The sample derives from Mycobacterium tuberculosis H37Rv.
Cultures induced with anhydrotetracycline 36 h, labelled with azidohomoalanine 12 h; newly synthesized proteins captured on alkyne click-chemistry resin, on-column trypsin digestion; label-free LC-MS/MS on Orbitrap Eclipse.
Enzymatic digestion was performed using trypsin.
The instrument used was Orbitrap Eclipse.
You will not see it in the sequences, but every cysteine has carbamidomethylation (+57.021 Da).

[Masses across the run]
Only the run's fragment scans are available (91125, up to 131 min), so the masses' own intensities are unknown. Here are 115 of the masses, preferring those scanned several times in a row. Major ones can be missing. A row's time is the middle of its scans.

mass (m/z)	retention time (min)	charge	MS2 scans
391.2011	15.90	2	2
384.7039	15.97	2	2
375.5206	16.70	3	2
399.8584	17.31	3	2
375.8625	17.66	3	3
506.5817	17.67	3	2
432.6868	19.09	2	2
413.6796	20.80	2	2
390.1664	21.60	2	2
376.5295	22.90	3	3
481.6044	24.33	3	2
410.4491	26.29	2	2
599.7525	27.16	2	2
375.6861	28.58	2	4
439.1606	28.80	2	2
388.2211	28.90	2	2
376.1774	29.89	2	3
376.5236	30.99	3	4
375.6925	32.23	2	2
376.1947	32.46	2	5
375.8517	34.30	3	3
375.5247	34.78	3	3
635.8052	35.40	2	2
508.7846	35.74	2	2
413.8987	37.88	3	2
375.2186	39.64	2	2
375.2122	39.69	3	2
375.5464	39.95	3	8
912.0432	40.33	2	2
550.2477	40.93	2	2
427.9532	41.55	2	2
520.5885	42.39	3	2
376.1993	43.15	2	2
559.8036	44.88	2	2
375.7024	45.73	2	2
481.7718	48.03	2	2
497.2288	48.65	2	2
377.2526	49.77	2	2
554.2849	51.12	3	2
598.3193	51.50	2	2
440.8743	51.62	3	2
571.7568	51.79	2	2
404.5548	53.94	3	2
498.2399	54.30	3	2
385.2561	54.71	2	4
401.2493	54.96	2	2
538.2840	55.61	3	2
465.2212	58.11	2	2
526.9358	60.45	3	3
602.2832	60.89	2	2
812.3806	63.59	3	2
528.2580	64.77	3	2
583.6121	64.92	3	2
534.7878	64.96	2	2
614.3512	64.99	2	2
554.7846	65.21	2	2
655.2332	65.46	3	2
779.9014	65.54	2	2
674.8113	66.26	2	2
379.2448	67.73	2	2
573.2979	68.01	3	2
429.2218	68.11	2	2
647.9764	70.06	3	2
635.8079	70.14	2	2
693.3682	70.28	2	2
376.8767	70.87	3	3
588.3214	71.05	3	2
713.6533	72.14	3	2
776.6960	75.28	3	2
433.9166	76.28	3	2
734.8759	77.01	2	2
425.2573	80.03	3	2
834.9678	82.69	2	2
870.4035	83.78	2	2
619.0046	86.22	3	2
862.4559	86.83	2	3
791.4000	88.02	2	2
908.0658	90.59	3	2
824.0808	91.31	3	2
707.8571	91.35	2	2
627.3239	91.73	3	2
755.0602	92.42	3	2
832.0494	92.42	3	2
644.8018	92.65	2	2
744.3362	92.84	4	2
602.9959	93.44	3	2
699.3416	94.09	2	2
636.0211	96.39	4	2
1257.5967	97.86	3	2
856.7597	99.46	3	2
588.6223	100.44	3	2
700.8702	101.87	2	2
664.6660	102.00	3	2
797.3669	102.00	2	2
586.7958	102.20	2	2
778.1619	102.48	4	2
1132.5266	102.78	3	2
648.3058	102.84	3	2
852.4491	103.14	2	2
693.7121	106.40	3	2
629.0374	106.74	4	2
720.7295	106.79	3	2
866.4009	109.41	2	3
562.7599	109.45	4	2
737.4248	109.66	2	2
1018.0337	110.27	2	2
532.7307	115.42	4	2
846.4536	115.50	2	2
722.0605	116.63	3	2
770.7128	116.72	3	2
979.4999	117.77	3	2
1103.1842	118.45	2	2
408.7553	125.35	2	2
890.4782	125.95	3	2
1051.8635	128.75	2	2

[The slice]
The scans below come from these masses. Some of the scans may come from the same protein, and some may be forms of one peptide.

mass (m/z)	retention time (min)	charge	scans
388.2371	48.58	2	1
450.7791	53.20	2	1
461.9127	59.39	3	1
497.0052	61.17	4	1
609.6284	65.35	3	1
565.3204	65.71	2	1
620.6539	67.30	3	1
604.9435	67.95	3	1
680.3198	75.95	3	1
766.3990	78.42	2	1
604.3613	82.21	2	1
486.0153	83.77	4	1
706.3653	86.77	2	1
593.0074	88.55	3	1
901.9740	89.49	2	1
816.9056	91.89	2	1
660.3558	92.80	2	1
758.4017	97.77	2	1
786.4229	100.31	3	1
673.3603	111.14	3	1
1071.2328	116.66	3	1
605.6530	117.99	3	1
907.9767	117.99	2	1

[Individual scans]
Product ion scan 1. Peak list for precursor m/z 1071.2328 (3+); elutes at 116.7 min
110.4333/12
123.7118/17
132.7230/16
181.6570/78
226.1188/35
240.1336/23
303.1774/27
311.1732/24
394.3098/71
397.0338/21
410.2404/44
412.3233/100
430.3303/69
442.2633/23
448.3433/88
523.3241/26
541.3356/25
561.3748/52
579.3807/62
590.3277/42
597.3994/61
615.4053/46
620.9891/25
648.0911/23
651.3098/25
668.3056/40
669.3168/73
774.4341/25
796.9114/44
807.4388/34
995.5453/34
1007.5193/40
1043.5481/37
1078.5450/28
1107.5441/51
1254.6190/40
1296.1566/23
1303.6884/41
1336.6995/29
Labelled peaks: y11+ (1107.5441); b5-H2O+ (410.2404); y16++ (796.9114); y6+ (590.3277); y12+ (1254.6190); y11-CH4SO+ (1043.5481); int APG (226.1188); b12+ (995.5453); y3+ (303.1774); b6-H2O+ (523.3241); y8+ (774.4341); b6+ (541.3356); b4-H2O+ (311.1732); int AAP (240.1336)
Candidates:
  AVASVLPGTGAAPALAAEAPGALFGEM[+15.9949]ALSSLAGR at M+1 (confidence 0.60)

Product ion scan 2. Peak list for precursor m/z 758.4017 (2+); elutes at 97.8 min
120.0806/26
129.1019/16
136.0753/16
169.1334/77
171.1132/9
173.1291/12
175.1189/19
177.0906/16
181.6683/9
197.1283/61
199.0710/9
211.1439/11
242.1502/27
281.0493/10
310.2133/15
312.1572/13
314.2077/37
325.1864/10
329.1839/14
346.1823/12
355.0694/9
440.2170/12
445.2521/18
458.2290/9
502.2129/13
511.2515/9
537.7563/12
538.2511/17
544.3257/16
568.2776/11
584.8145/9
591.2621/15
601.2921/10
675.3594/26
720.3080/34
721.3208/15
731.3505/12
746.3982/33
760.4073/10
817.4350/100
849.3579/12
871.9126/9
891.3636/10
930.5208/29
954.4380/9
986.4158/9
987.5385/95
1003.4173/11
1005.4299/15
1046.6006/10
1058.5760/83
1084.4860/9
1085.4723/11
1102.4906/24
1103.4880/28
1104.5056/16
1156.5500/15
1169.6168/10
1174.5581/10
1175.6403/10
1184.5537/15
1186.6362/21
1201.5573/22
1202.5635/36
Labelled peaks: y8+ (817.4350); y10+ (987.5385); y11+ (1058.5760); y7+ (746.3982); y9+ (930.5208); int AGI (242.1502); y6+ (675.3594); y12+ (1186.6362); y1+ (175.1189); y4+ (445.2521); y5+ (544.3257); int SLQ (329.1839); b3-H2O+ (312.1572); y3+ (346.1823); b4-H2O+ (440.2170); b6-H2O+ (568.2776); y12-NH3+ (1169.6168); b2-H2O+ (199.0710); b5-H2O+ (511.2515); b4+ (458.2290)
Candidates:
  ESLQAGIAAMVVGNR (confidence 0.99)

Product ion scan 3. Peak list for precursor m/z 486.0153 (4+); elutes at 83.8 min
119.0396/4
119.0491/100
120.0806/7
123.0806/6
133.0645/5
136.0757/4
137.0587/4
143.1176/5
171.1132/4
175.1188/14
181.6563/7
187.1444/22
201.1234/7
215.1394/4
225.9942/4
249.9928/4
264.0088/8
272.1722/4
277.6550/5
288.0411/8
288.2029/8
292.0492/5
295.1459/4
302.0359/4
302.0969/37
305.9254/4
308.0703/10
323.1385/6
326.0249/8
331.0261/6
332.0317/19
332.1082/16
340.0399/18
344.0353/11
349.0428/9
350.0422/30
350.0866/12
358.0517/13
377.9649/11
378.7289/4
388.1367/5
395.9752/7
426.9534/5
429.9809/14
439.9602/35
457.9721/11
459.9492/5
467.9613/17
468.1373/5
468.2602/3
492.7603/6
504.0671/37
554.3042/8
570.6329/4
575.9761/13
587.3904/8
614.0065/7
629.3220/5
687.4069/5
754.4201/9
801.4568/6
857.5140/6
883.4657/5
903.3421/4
Labelled peaks: a2+ (187.1444); y1+ (175.1188); y15+++ (575.9761); y6+ (754.4201); y4+ (554.3042); y2+ (288.2029); Imm-F (120.0806); y8++ (492.7603); y7+ (883.4657); y4++ (277.6550); b2+ (215.1394); b4-NH3+ (468.2602)
Candidates:
  TLNRPGFGLTESLHELR at M+1 (confidence 0.90)

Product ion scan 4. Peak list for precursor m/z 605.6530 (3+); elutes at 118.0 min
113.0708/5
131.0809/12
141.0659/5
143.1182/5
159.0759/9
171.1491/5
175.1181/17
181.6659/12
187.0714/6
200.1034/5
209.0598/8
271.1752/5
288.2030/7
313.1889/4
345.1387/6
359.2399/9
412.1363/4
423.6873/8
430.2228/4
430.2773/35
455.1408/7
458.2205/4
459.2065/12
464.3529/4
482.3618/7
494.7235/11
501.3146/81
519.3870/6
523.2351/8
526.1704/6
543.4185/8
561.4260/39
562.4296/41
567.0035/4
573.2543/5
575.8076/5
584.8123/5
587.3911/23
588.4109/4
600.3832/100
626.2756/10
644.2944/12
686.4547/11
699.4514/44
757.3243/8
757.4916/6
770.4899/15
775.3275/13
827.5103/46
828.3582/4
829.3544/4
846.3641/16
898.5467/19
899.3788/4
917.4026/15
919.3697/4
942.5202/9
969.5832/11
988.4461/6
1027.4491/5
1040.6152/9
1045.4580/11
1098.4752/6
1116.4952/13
Labelled peaks: y6+ (600.3832); y5+ (501.3146); y9+ (827.5103); y7+ (699.4514); y4+ (430.2773); y10+ (898.5467); y1+ (175.1181); b9+ (846.3641); y8+ (770.4899); b10+ (917.4026); b13+ (1116.4952); b8+ (775.3275); b7+ (644.2944); a2+ (131.0809); y11+ (969.5832); b12+ (1045.4580); b7-H2O+ (626.2756); b2+ (159.0759); y12+ (1040.6152); y3+ (359.2399); b8-H2O+ (757.3243); y2+ (288.2030); b4+ (345.1387); int GE (187.0714); b13-H2O+ (1098.4752); b11+ (988.4461); b2-H2O+ (141.0659); b6+ (573.2543); int AAG (200.1034); b12-H2O+ (1027.4491); y2-NH3+ (271.1752); b5+ (458.2205); b9-H2O+ 13C (829.3544); b9-H2O+ (828.3582); int VAAA (313.1889)
Candidates:
  SAGELDAMAAAGAVVAAALR (confidence 0.99)

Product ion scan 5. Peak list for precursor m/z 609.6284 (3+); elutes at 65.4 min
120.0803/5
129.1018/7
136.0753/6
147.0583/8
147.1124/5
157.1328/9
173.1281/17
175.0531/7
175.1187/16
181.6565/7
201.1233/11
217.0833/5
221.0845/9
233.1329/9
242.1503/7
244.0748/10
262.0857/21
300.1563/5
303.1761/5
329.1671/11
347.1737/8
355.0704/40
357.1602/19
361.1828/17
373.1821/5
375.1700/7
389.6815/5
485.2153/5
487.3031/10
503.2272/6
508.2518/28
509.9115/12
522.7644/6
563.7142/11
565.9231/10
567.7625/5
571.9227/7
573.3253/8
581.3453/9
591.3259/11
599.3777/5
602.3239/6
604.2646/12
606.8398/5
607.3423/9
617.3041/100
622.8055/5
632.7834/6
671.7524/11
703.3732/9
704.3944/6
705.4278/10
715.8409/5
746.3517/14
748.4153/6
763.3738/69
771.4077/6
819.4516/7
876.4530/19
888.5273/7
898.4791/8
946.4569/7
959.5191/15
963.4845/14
Labelled peaks: y1+ (175.1187); y14+++ (509.9115); a2+ (157.1328); y8+ (898.4791); y6+ (704.3944); y3-H2O+ (373.1821); y13++ (715.8409); b3+ (300.1563); y11++ (622.8055)
Candidates:
  LADPGESQMGHLSIESR (confidence 0.90)

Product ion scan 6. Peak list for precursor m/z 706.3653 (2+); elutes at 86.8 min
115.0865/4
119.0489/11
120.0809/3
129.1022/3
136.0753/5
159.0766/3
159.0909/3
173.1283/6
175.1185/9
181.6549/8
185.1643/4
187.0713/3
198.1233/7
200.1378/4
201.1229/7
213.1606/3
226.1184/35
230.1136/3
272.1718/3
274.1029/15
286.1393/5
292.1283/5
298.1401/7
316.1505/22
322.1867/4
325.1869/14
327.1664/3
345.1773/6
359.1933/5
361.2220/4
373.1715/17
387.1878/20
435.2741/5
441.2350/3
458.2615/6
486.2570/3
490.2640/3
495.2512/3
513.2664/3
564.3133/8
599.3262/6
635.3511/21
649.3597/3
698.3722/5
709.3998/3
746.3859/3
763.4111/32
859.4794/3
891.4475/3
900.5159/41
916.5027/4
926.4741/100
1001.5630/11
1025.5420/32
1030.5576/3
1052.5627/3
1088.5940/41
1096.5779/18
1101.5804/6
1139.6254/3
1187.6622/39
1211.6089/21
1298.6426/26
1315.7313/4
Labelled peaks: y7+ (926.4741); y8+ (1025.5420); y6+ (763.4111); y11+ (1298.6426); b3+ (316.1505); y10+ (1211.6089); y5+ (635.3511); b4+ (387.1878); y9+ (1096.5779); int SDAV (373.1715); int SDA (274.1029); y1+ (175.1185); y4+ (564.3133); b2+ (201.1229); b3-H2O+ (298.1401); a5+ (458.2615); a2+ (173.1283); y3+ (435.2741); Imm-Y (136.0753); a4+ (359.1933); int DAV (286.1393); int YQ (292.1283); y2+ (322.1867); y6-NH3+ (746.3859); Imm-F (120.0809); int DA-CO (159.0766); b5+ (486.2570); int DA (187.0713)
Candidates:
  ISDAVYQAELFR (confidence 0.99)

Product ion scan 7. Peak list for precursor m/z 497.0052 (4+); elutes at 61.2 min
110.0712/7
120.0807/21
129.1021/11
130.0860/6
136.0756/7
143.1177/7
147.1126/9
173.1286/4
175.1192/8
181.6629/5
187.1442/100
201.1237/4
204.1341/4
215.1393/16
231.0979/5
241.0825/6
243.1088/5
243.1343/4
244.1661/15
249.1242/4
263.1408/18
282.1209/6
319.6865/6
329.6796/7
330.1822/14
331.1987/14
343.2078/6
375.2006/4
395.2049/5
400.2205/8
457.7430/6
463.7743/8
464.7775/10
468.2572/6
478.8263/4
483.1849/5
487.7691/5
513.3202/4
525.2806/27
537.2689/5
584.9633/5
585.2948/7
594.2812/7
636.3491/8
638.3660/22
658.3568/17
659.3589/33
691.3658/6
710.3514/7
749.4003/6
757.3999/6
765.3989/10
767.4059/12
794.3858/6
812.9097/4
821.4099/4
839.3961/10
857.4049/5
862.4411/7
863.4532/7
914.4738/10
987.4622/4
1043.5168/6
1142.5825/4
Labelled peaks: a2+ (187.1442); y5+ (525.2806); y6+ (638.3660); Imm-F (120.0807); y5++ (263.1408); b2+ (215.1393); y2+ (244.1661); y3+ (331.1987); y7+ (767.4059); y1-H2O+ (129.1021); y8+ (914.4738); y1+ (147.1126); Imm-H (110.0712); y6++ (319.6865); int GHS (282.1209); y9+ (1043.5168); y12-NH3++ (691.3658); y7-H2O+ (749.4003); y8++ (457.7430); y4+ (468.2572); y1-NH3+ (130.0860); int IGHS (395.2049); int NQ (243.1088); y10+ (1142.5825); int LE (243.1343); y7-H2O++ (375.2006); y14-NH3++ (812.9097); y14++ (821.4099)
Candidates:
  TLEENQKVEFEIGHSPK (confidence 0.99)

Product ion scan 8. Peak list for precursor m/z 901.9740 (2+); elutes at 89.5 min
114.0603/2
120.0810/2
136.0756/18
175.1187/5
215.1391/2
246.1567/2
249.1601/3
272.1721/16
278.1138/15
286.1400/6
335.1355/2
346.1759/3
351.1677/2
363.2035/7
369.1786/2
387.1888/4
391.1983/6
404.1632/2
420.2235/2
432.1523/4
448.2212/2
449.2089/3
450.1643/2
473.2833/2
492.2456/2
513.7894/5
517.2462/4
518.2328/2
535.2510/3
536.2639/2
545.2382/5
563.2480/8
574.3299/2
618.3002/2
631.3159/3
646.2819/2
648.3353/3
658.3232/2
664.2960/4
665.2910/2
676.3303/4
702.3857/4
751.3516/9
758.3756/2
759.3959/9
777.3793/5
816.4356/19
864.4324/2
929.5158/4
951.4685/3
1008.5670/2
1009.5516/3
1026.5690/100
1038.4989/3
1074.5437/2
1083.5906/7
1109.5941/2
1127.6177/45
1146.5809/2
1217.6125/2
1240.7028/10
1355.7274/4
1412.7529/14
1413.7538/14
Labelled peaks: y12+ (1026.5690); y13+ (1127.6177); y10+ (816.4356); Imm-Y (136.0756); b3+ (278.1138); y16+ 13C (1413.7538); y16+ (1412.7529); y14+ (1240.7028); b6+ (563.2480); a4+ (363.2035); b4+ (391.1983); int IGD (286.1400); b6-H2O+ (545.2382); b8+ (777.3793); y12++ (513.7894); y1+ (175.1187); y11+ (929.5158); y8+ (702.3857); y15+ (1355.7274); int GDIT (387.1888); b7+ (676.3303); a6+ (535.2510); a7+ (648.3353); y12-NH3+ (1009.5516); a5+ (420.2235); int IT (215.1391); y2+ (246.1567); y12-H2O+ (1008.5670); y6+ (574.3299); b7-H2O+ (658.3232); b5+ (448.2212); y5+ (473.2833)
Candidates:
  GGYIGDITPLGGGATGGIAR (confidence 0.99)

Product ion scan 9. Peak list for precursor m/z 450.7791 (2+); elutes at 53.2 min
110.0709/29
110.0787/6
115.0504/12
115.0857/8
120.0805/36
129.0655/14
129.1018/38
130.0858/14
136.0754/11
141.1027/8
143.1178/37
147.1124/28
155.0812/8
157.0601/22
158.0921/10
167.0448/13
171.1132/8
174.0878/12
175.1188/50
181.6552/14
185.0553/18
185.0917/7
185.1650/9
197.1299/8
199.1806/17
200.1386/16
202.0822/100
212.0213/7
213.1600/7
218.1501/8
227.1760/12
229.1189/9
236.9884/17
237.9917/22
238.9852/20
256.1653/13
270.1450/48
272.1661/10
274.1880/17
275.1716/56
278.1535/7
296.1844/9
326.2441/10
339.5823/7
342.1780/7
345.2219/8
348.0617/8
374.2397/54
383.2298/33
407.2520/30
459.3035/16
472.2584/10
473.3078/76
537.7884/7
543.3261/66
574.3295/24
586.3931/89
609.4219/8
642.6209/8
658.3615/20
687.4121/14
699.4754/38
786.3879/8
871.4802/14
Labelled peaks: b2+ (202.0822); y6+ (586.3931); y5+ (473.3078); y3+ (275.1716); y4+ (374.2397); y1-H2O+ (129.1018); y7+ (699.4754); y1+ (147.1124); b2-NH3+ (185.0553); y2-H2O+ (200.1386); y1-NH3+ (130.0858); int VVG (256.1653); a2+ (174.0878); int IIV (326.2441); y2+ (218.1501)
Candidates:
  SNIIVVGAK (confidence 0.99)

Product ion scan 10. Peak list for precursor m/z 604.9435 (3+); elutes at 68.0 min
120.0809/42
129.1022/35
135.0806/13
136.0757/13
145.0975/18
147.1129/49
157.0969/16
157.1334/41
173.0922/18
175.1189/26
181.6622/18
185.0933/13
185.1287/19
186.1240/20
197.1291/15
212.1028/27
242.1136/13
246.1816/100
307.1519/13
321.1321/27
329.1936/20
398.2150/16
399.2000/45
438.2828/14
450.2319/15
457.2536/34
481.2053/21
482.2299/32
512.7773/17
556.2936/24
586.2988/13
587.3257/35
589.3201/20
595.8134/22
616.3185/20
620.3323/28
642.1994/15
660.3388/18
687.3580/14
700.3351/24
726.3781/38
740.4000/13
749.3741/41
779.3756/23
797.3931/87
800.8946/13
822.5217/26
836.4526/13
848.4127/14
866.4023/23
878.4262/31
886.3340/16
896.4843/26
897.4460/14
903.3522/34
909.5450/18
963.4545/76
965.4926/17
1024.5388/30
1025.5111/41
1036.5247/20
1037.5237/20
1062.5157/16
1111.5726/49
Labelled peaks: y8+ (797.3931); y8++ (399.2000); Imm-F (120.0809); y5+ (457.2536); b7+ (903.3522); y1+ (175.1189); y7+ (700.3351); y8-H2O+ (779.3756); y3+ (329.1936); b7-NH3+ (886.3340); b5-NH3+ (642.1994); y6+ (586.2988)
Candidates:
  QMHM[+15.9949]DPFLPNEGAPGR (confidence 0.60)
  QM[+15.9949]HMDPFLPNEGAPGR (confidence 0.25)

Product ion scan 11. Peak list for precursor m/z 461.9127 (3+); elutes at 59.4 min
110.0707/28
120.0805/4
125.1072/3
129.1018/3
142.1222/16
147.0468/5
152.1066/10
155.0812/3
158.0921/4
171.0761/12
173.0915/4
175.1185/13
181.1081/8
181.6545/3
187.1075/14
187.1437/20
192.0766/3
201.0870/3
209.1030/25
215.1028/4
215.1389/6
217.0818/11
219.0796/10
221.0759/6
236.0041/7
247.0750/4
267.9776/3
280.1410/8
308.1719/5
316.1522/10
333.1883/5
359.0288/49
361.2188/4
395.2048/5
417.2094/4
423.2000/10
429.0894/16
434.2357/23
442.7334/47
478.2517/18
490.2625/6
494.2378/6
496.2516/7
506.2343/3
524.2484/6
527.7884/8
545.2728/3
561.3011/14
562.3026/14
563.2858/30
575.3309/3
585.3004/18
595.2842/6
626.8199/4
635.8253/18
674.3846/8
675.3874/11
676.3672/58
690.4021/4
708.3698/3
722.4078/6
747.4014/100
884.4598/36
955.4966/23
Labelled peaks: y7+ (747.4014); y6+ (676.3672); y8++ (442.7334); y8+ (884.4598); y5+ (563.2858); Imm-H (110.0707); int AH (209.1030); y9+ (955.4966); y4+ (434.2357); a2+ (187.1437); y12++ (635.8253); y9++ (478.2517); y11++ (585.3004); int DV-CO (187.1075); y1+ (175.1185); int TD (217.0818); int TDV (316.1522); int DVAH (423.2000); y10++ (527.7884); int AH-CO (181.1081); int AHA (280.1410); b2+ (215.1389); y3+ (333.1883); int VAH (308.1719); int DV (215.1028); y12-H2O++ (626.8199); y1-NH3+ (158.0921); y4-NH3+ (417.2094); y5-H2O+ (545.2728); b7+ (708.3698)
Candidates:
  LTDVAHAIETGTR (confidence 0.99)
Probable co-eluting peptide: DMLAEVSR (2+, m/z 460.73): b2+ (247.0750); y3+ (361.2188); y4+ (490.2625); y5+ (561.3011); y6+ (674.3846)

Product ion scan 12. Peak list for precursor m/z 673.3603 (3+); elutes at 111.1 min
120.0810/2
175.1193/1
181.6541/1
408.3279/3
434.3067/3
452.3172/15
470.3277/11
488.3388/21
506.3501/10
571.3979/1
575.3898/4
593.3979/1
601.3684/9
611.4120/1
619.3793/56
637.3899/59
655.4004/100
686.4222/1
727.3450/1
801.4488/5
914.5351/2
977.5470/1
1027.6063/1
Labelled peaks: y7+ (801.4488); y8+ (914.5351); Imm-F (120.0810); y1+ (175.1193); y5+ (571.3979); y6+ (686.4222)
Candidates:
  QTPIFEQM[+15.9949]LIDDGILLR (confidence 0.90)

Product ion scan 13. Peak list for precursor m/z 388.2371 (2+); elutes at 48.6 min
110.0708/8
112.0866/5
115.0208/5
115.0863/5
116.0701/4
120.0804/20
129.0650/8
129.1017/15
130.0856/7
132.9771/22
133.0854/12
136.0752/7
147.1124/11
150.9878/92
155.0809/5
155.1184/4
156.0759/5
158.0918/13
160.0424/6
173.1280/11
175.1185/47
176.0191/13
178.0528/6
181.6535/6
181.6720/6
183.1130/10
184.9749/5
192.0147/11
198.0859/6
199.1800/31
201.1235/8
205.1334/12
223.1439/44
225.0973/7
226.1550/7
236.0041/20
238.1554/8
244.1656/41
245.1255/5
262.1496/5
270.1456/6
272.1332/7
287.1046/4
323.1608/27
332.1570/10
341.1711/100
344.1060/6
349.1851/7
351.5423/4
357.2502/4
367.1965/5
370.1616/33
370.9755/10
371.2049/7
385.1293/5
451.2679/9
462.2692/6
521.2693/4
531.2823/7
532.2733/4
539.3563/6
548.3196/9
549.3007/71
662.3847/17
Labelled peaks: y5+ (549.3007); y1+ (175.1185); a2+ (199.1800); y6+ (662.3847); y1-NH3+ (158.0918); y3-NH3+ (332.1570); y3+ (349.1851); y5-H2O+ (531.2823); y4+ (462.2692); y2-NH3+ (245.1255); Imm-R-NH3 (112.0866); y2+ (262.1496); y5-NH3+ (532.2733)
Candidates:
  IISLSSR (confidence 0.99)

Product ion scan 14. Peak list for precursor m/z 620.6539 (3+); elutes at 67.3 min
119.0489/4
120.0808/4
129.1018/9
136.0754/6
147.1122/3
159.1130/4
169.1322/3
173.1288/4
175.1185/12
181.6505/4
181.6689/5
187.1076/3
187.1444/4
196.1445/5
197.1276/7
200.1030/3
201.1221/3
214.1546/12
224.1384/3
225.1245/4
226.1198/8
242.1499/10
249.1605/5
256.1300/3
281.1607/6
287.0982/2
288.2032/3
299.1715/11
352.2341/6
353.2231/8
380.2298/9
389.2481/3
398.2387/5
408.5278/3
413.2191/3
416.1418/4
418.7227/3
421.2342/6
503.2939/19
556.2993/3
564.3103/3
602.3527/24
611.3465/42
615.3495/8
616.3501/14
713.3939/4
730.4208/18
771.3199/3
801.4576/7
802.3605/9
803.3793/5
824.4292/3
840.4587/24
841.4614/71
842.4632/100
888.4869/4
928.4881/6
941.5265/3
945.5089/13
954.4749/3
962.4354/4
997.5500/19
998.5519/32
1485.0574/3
Labelled peaks: y4+ (503.2939); y6+ (730.4208); y9+ (945.5089); y1+ (175.1185); b8+ (802.3605); y7+ (801.4576); y9-NH3+ (928.4881); y6-NH3+ (713.3939); y8+ (888.4869); a2+ (159.1130); int ENGD (416.1418); y2+ (288.2032); y3+ (389.2481); b2+ (187.1076); b3-H2O+ (256.1300); int NGD (287.0982)
Candidates:
  VSSIENGDIGSAQVNTLR (confidence 0.99)
Probable co-eluting peptide: QLGVPQPETLR (2+, m/z 619.35): b2+ (242.1499); b3+ (299.1715); b4+ (398.2387); y5+ (615.3495); y7+ (840.4587)

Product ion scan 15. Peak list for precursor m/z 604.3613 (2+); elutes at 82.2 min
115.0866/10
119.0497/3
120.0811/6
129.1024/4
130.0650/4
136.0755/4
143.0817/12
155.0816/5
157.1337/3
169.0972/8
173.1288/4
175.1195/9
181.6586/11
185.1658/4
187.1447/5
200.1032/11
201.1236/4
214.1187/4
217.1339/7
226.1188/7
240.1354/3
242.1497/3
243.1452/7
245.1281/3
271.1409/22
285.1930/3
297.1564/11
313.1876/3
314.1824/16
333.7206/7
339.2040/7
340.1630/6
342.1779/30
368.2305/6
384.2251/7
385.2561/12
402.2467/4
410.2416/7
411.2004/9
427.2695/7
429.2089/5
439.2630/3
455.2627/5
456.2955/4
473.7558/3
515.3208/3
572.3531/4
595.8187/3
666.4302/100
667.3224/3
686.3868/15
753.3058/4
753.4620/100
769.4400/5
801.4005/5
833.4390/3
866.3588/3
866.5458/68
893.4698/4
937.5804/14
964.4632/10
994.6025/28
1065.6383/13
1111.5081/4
Labelled peaks: y6+ (666.4302); y7+ (753.4620); y8+ (866.5458); b5+ (342.1779); y10+ (994.6025); b4+ (271.1409); a5+ (314.1824); y9+ (937.5804); y11+ (1065.6383); y3+ (385.2561); b2+ (143.0817); int AAG (200.1032); a2+ (115.0866); y1+ (175.1195); int AP (169.0972); a4+ (243.1452); y6++ (333.7206); a6+ (427.2695); y3-NH3+ (368.2305); b6+ (455.2627); int LS-CO (173.1288); b3+ (214.1187); y4+ (456.2955); int LS (201.1236); int GAL (242.1497); int AGAL (313.1876); y4-NH3+ (439.2630)
Candidates:
  AAAGALSPLAPLR (confidence 0.99)

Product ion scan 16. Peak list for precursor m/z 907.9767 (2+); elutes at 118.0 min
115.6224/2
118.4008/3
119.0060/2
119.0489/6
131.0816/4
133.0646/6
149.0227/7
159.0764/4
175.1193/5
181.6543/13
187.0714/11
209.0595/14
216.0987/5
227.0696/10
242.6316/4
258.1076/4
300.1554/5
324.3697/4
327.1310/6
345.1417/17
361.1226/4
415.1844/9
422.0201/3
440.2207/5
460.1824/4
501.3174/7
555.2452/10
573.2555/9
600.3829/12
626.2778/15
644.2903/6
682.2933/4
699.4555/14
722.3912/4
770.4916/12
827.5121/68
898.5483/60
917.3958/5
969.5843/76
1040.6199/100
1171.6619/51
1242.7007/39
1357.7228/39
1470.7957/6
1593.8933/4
Same neutral mass as scan 4, at another charge and at about the same time. The peaks in common include scan 4's y5+, y6+, y7+, y8+, y9+, y10+, y11+ and y12+.
Labelled peaks: y12+ (1040.6199); y11+ (969.5843); y9+ (827.5121); y10+ (898.5483); y13+ (1171.6619); y14+ (1242.7007); y15+ (1357.7228); b4+ (345.1417); b7-H2O+ (626.2778); y7+ (699.4555); y6+ (600.3829); y8+ (770.4916); int GE (187.0714); b6-H2O+ (555.2452); b6+ (573.2555); int GELD (415.1844); y5+ (501.3174); y16+ (1470.7957); b4-H2O+ (327.1310); b7+ (644.2903); b3+ (216.0987); int GEL (300.1554); b10+ (917.3958); b5-H2O+ (440.2207); y1+ (175.1193); a2+ (131.0816); int AGE (258.1076); b2+ (159.0764)
Candidates:
  SAGELDAMAAAGAVVAAALR (confidence 0.99)

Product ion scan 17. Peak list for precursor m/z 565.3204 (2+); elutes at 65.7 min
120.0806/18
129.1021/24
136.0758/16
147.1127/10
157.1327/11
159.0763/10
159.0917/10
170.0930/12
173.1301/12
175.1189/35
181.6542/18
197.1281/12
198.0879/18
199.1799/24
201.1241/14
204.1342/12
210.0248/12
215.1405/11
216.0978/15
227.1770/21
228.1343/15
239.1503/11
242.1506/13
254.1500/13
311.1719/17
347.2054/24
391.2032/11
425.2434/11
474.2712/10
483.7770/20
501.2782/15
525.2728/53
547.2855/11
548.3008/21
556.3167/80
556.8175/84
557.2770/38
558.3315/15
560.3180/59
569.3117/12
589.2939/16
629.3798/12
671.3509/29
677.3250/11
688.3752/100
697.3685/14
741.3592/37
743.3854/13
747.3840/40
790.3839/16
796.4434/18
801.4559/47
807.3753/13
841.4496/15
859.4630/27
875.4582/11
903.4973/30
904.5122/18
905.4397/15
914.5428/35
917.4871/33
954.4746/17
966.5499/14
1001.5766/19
Labelled peaks: y6+ (688.3752); parent-H2O++ 13C (556.8175); parent-H2O++ (556.3167); y5+ (560.3180); y7+ (801.4559); y8+ (914.5428); y1+ (175.1189); y6-NH3+ (671.3509); y3+ (347.2054); y9+ (1001.5766); b2-H2O+ (198.0879); b3-H2O+ (311.1719); b2+ (216.0978); b4-NH3+ (425.2434)
Candidates:
  QSLLQNVTAR (confidence 0.99)

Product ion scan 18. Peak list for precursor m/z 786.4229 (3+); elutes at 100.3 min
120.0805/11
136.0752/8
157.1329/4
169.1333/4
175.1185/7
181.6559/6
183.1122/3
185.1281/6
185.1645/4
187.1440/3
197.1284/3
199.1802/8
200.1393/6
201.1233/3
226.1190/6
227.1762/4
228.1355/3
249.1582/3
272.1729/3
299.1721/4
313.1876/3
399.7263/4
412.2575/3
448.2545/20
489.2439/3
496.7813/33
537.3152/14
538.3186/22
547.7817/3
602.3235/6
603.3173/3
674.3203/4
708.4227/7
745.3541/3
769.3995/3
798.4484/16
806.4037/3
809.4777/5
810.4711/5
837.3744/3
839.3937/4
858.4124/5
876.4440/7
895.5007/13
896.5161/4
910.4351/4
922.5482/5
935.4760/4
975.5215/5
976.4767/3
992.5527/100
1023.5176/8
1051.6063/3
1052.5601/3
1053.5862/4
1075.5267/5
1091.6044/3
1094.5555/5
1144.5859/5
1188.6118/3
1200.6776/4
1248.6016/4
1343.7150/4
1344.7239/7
Labelled peaks: y9+ (992.5527); y9++ (496.7813); y8++ (448.2545); y7+ (798.4484); y10-H2O++ (537.3152); y8+ (895.5007); Imm-F (120.0805); b10+ (1023.5176); Imm-Y (136.0752); b9+ (876.4440); y1+ (175.1185); y5+ (602.3235); b2+ (185.1281); b11+ (1094.5555); y9-NH3+ (975.5215); a2+ (157.1329); int AAGV (299.1721); y7++ (399.7263); int VP-CO (169.1333); int VP (197.1284); b4+ (313.1876); y4+ (489.2439); int TV-H2O (183.1122); y10+ (1091.6044); b5+ (412.2575); int TV (201.1233); int AGV (228.1355)
Candidates:
  IAAGVYETAFAATVPPPVIEANR (confidence 0.99)

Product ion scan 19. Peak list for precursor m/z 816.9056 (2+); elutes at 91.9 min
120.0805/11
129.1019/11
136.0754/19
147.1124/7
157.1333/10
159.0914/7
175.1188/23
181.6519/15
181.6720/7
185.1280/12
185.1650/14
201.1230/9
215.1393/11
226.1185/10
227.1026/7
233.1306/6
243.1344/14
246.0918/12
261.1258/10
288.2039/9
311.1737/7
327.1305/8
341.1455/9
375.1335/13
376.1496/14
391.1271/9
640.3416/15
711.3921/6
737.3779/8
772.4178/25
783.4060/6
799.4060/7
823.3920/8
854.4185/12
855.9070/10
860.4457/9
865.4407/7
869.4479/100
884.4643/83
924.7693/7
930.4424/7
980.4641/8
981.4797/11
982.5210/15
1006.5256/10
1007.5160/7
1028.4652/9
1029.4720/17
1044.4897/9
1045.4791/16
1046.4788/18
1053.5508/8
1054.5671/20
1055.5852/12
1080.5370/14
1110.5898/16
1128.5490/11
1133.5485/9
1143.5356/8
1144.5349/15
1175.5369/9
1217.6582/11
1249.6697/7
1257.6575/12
Labelled peaks: y8+ (869.4479); y1+ (175.1188); y11+ (1110.5898); y9+ (982.5210); b3+ (376.1496); y12+ (1257.6575); Imm-F (120.0805); b2+ (261.1258); y10+ (1053.5508); a2+ (233.1306)
Candidates:
  M[+15.9949]LDFGALPPEINSGR (confidence 0.99)

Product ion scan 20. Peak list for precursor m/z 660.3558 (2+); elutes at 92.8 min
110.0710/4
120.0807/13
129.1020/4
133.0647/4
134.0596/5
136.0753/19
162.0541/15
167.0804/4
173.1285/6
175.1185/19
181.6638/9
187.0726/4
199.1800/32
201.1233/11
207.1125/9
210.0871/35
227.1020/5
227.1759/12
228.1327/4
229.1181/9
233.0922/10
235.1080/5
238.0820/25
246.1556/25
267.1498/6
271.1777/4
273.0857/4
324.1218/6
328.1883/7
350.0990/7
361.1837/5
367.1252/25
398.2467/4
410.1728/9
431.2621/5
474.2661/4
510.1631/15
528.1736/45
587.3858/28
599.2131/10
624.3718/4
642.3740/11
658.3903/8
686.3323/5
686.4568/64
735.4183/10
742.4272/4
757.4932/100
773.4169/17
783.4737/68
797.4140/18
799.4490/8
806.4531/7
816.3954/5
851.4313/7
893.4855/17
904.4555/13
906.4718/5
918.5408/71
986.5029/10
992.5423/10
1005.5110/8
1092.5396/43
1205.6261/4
Labelled peaks: y10+ (1092.5396); a2+ (199.1800); y2+ (246.1556); y1+ (175.1185); y7+ (773.4169); y8+ (904.4555); b2+ (227.1759); y6+ (658.3903); y9+ (1005.5110); y3+ (361.1837); y11+ (1205.6261); y4+ (474.2661)
Candidates:
  ILSTMDALIDAR at M+1 (confidence 0.99)

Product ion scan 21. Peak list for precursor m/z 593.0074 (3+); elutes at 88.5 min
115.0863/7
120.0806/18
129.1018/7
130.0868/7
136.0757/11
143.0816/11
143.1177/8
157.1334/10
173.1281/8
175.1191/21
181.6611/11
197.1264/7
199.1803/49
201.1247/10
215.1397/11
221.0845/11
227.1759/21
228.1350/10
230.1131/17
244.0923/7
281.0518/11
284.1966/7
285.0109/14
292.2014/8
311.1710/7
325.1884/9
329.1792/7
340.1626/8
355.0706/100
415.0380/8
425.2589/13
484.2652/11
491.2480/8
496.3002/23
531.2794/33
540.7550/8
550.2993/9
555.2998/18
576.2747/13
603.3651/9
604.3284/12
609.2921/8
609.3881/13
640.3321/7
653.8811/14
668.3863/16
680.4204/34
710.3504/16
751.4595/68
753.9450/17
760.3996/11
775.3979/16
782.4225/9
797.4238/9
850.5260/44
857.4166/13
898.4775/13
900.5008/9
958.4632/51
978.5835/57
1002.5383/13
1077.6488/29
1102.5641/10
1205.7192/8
Labelled peaks: y7+ (751.4595); y9+ (978.5835); y8+ (850.5260); y6+ (680.4204); y10+ (1077.6488); y4+ (496.3002); y1+ (175.1191); y14++ (753.9450); y12++ (653.8811); y5+ (609.3881); y3+ (425.2589); b2+ (143.0816); y11++ (603.3651); b4-H2O+ (340.1626); y11+ (1205.7192); a2+ (115.0863)
Candidates:
  AAQSLTQVQVAALAHIR (confidence 0.99)
Probable co-eluting peptide: MQDNWGFTELAAHTR (3+, m/z 592.94): y4+ (484.2652); y5+ (555.2998); y6+ (668.3863); y7+ (797.4238); y8+ (898.4775); y10+ (1102.5641)

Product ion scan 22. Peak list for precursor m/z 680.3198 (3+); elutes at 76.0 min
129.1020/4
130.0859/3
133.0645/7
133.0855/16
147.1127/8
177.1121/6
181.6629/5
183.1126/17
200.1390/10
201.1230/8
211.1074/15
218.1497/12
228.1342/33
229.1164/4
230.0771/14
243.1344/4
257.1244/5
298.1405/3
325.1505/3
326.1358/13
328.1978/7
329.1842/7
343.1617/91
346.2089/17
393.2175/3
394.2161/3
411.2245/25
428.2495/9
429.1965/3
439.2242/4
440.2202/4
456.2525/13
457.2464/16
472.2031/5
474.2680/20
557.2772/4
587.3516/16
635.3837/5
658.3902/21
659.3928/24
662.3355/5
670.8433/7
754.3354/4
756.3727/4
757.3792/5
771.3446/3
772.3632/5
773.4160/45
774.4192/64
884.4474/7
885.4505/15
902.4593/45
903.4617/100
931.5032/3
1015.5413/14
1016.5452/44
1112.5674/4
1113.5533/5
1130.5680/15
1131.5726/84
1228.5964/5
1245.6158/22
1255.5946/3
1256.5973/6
Labelled peaks: no assignments
Candidates: unknown
Part of the spectrum fits: LNDLEDALQQAK (2+, m/z 679.35): y1+ (147.1127); y2+ (218.1497); b2+ (228.1342); b3+ (343.1617); y3+ (346.2089); y4+ (474.2680); y5+ (587.3516); y6+ (658.3902); y7+ (773.4160); y8+ (902.4593); y9+ (1015.5413); y10+ (1130.5680)

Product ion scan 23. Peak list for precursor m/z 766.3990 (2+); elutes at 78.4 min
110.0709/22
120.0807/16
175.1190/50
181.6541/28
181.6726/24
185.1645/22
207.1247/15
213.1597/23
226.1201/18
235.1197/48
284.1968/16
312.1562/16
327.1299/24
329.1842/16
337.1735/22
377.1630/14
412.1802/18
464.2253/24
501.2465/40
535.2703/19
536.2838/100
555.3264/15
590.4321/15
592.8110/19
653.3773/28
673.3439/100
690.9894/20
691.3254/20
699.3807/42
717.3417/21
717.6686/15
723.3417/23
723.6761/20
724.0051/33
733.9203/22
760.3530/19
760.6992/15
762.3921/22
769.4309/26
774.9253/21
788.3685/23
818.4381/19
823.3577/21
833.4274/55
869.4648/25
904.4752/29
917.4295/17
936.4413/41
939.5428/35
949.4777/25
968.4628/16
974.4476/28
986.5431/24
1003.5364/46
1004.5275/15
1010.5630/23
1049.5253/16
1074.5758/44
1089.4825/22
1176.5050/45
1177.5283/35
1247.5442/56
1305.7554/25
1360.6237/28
Against scan 2, this peptide measures about 15.99 Da heavier. Recurring here: that scan's y1+. Moved by the same mass: scan 2's y7+ to 762.3921, y8+ to 833.4274, y10+ to 1003.5364, y11+ to 1074.5758.
Labelled peaks: y8+ (833.4274); y1+ (175.1190); y10+ (1003.5364); y11+ (1074.5758); y10-CH4SO+ (939.5428); y8-CH4SO+ (769.4309); y7+ (762.3921); b3-H2O+ (312.1562)
Candidates:
  ESLQAGIAAM[+15.9949]VVGNR (confidence 0.90)

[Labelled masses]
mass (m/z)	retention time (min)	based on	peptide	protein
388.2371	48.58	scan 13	IISLSSR	eccC2
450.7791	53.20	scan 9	SNIIVVGAK	eccC2
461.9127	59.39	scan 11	LTDVAHAIETGTR	map-1
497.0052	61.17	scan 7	TLEENQKVEFEIGHSPK	cspA
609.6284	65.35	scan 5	LADPGESQMGHLSIESR	eccC2
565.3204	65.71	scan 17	QSLLQNVTAR	eccC2
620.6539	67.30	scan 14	VSSIENGDIGSAQVNTLR	higA2
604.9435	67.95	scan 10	QMHM[+15.9949]DPFLPNEGAPGR (site uncertain)	map-1
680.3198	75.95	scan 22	unknown	-
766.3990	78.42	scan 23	ESLQAGIAAM[+15.9949]VVGNR	map-1
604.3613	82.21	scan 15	AAAGALSPLAPLR	PPE32
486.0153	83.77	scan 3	TLNRPGFGLTESLHELR at M+1	eccC2
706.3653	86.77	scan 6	ISDAVYQAELFR	ppk2
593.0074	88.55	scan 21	AAQSLTQVQVAALAHIR	higA2
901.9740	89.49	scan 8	GGYIGDITPLGGGATGGIAR	PPE32
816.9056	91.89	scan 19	M[+15.9949]LDFGALPPEINSGR	PPE32
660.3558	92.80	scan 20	ILSTMDALIDAR at M+1	eccC2
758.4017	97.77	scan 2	ESLQAGIAAMVVGNR	map-1
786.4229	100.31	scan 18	IAAGVYETAFAATVPPPVIEANR	PPE32
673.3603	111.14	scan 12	QTPIFEQM[+15.9949]LIDDGILLR	ppk2
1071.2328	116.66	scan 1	AVASVLPGTGAAPALAAEAPGALFGEM[+15.9949]ALSSLAGR at M+1 (uncertain)	PPE32, if the peptide is right
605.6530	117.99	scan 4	SAGELDAMAAAGAVVAAALR	map-1
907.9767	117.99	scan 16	SAGELDAMAAAGAVVAAALR	map-1

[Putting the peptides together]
- Scans 2, 4, 10, 11, 16 and 23: 4 peptides of Methionine aminopeptidase 1 (map-1, P9WK21). These scans cover residues 17-36, 140-167 and 191-206 of its 266 residues.
- Scans 3, 5, 9, 13, 17 and 20: 6 peptides of ESX conserved component EccC2. ESX-2 type VII secretion system protein. Possible membrane protein (eccC2, O05450). These scans cover residues 879-887, 945-956, 1015-1021, 1042-1051, 1056-1072 and 1078-1094 of its 1396 residues.
- Scans 6 and 12: 2 peptides of GDP-polyphosphate phosphotransferase (ppk2, O05877). These scans cover residues 33-44 and 153-169 of its 295 residues.
- Scans 8, 15, 18 and 19: 4 peptides of PPE family protein PPE32 (PPE32, P9WI05). These scans cover residues 1-15, 93-115 and 285-317 of its 410 residues. Scan 1 may belong here too.
- Scans 14 and 21: 2 peptides of Putative antitoxin HigA2 (higA2, O53467). These scans cover residues 40-56 and 60-77 of its 101 residues.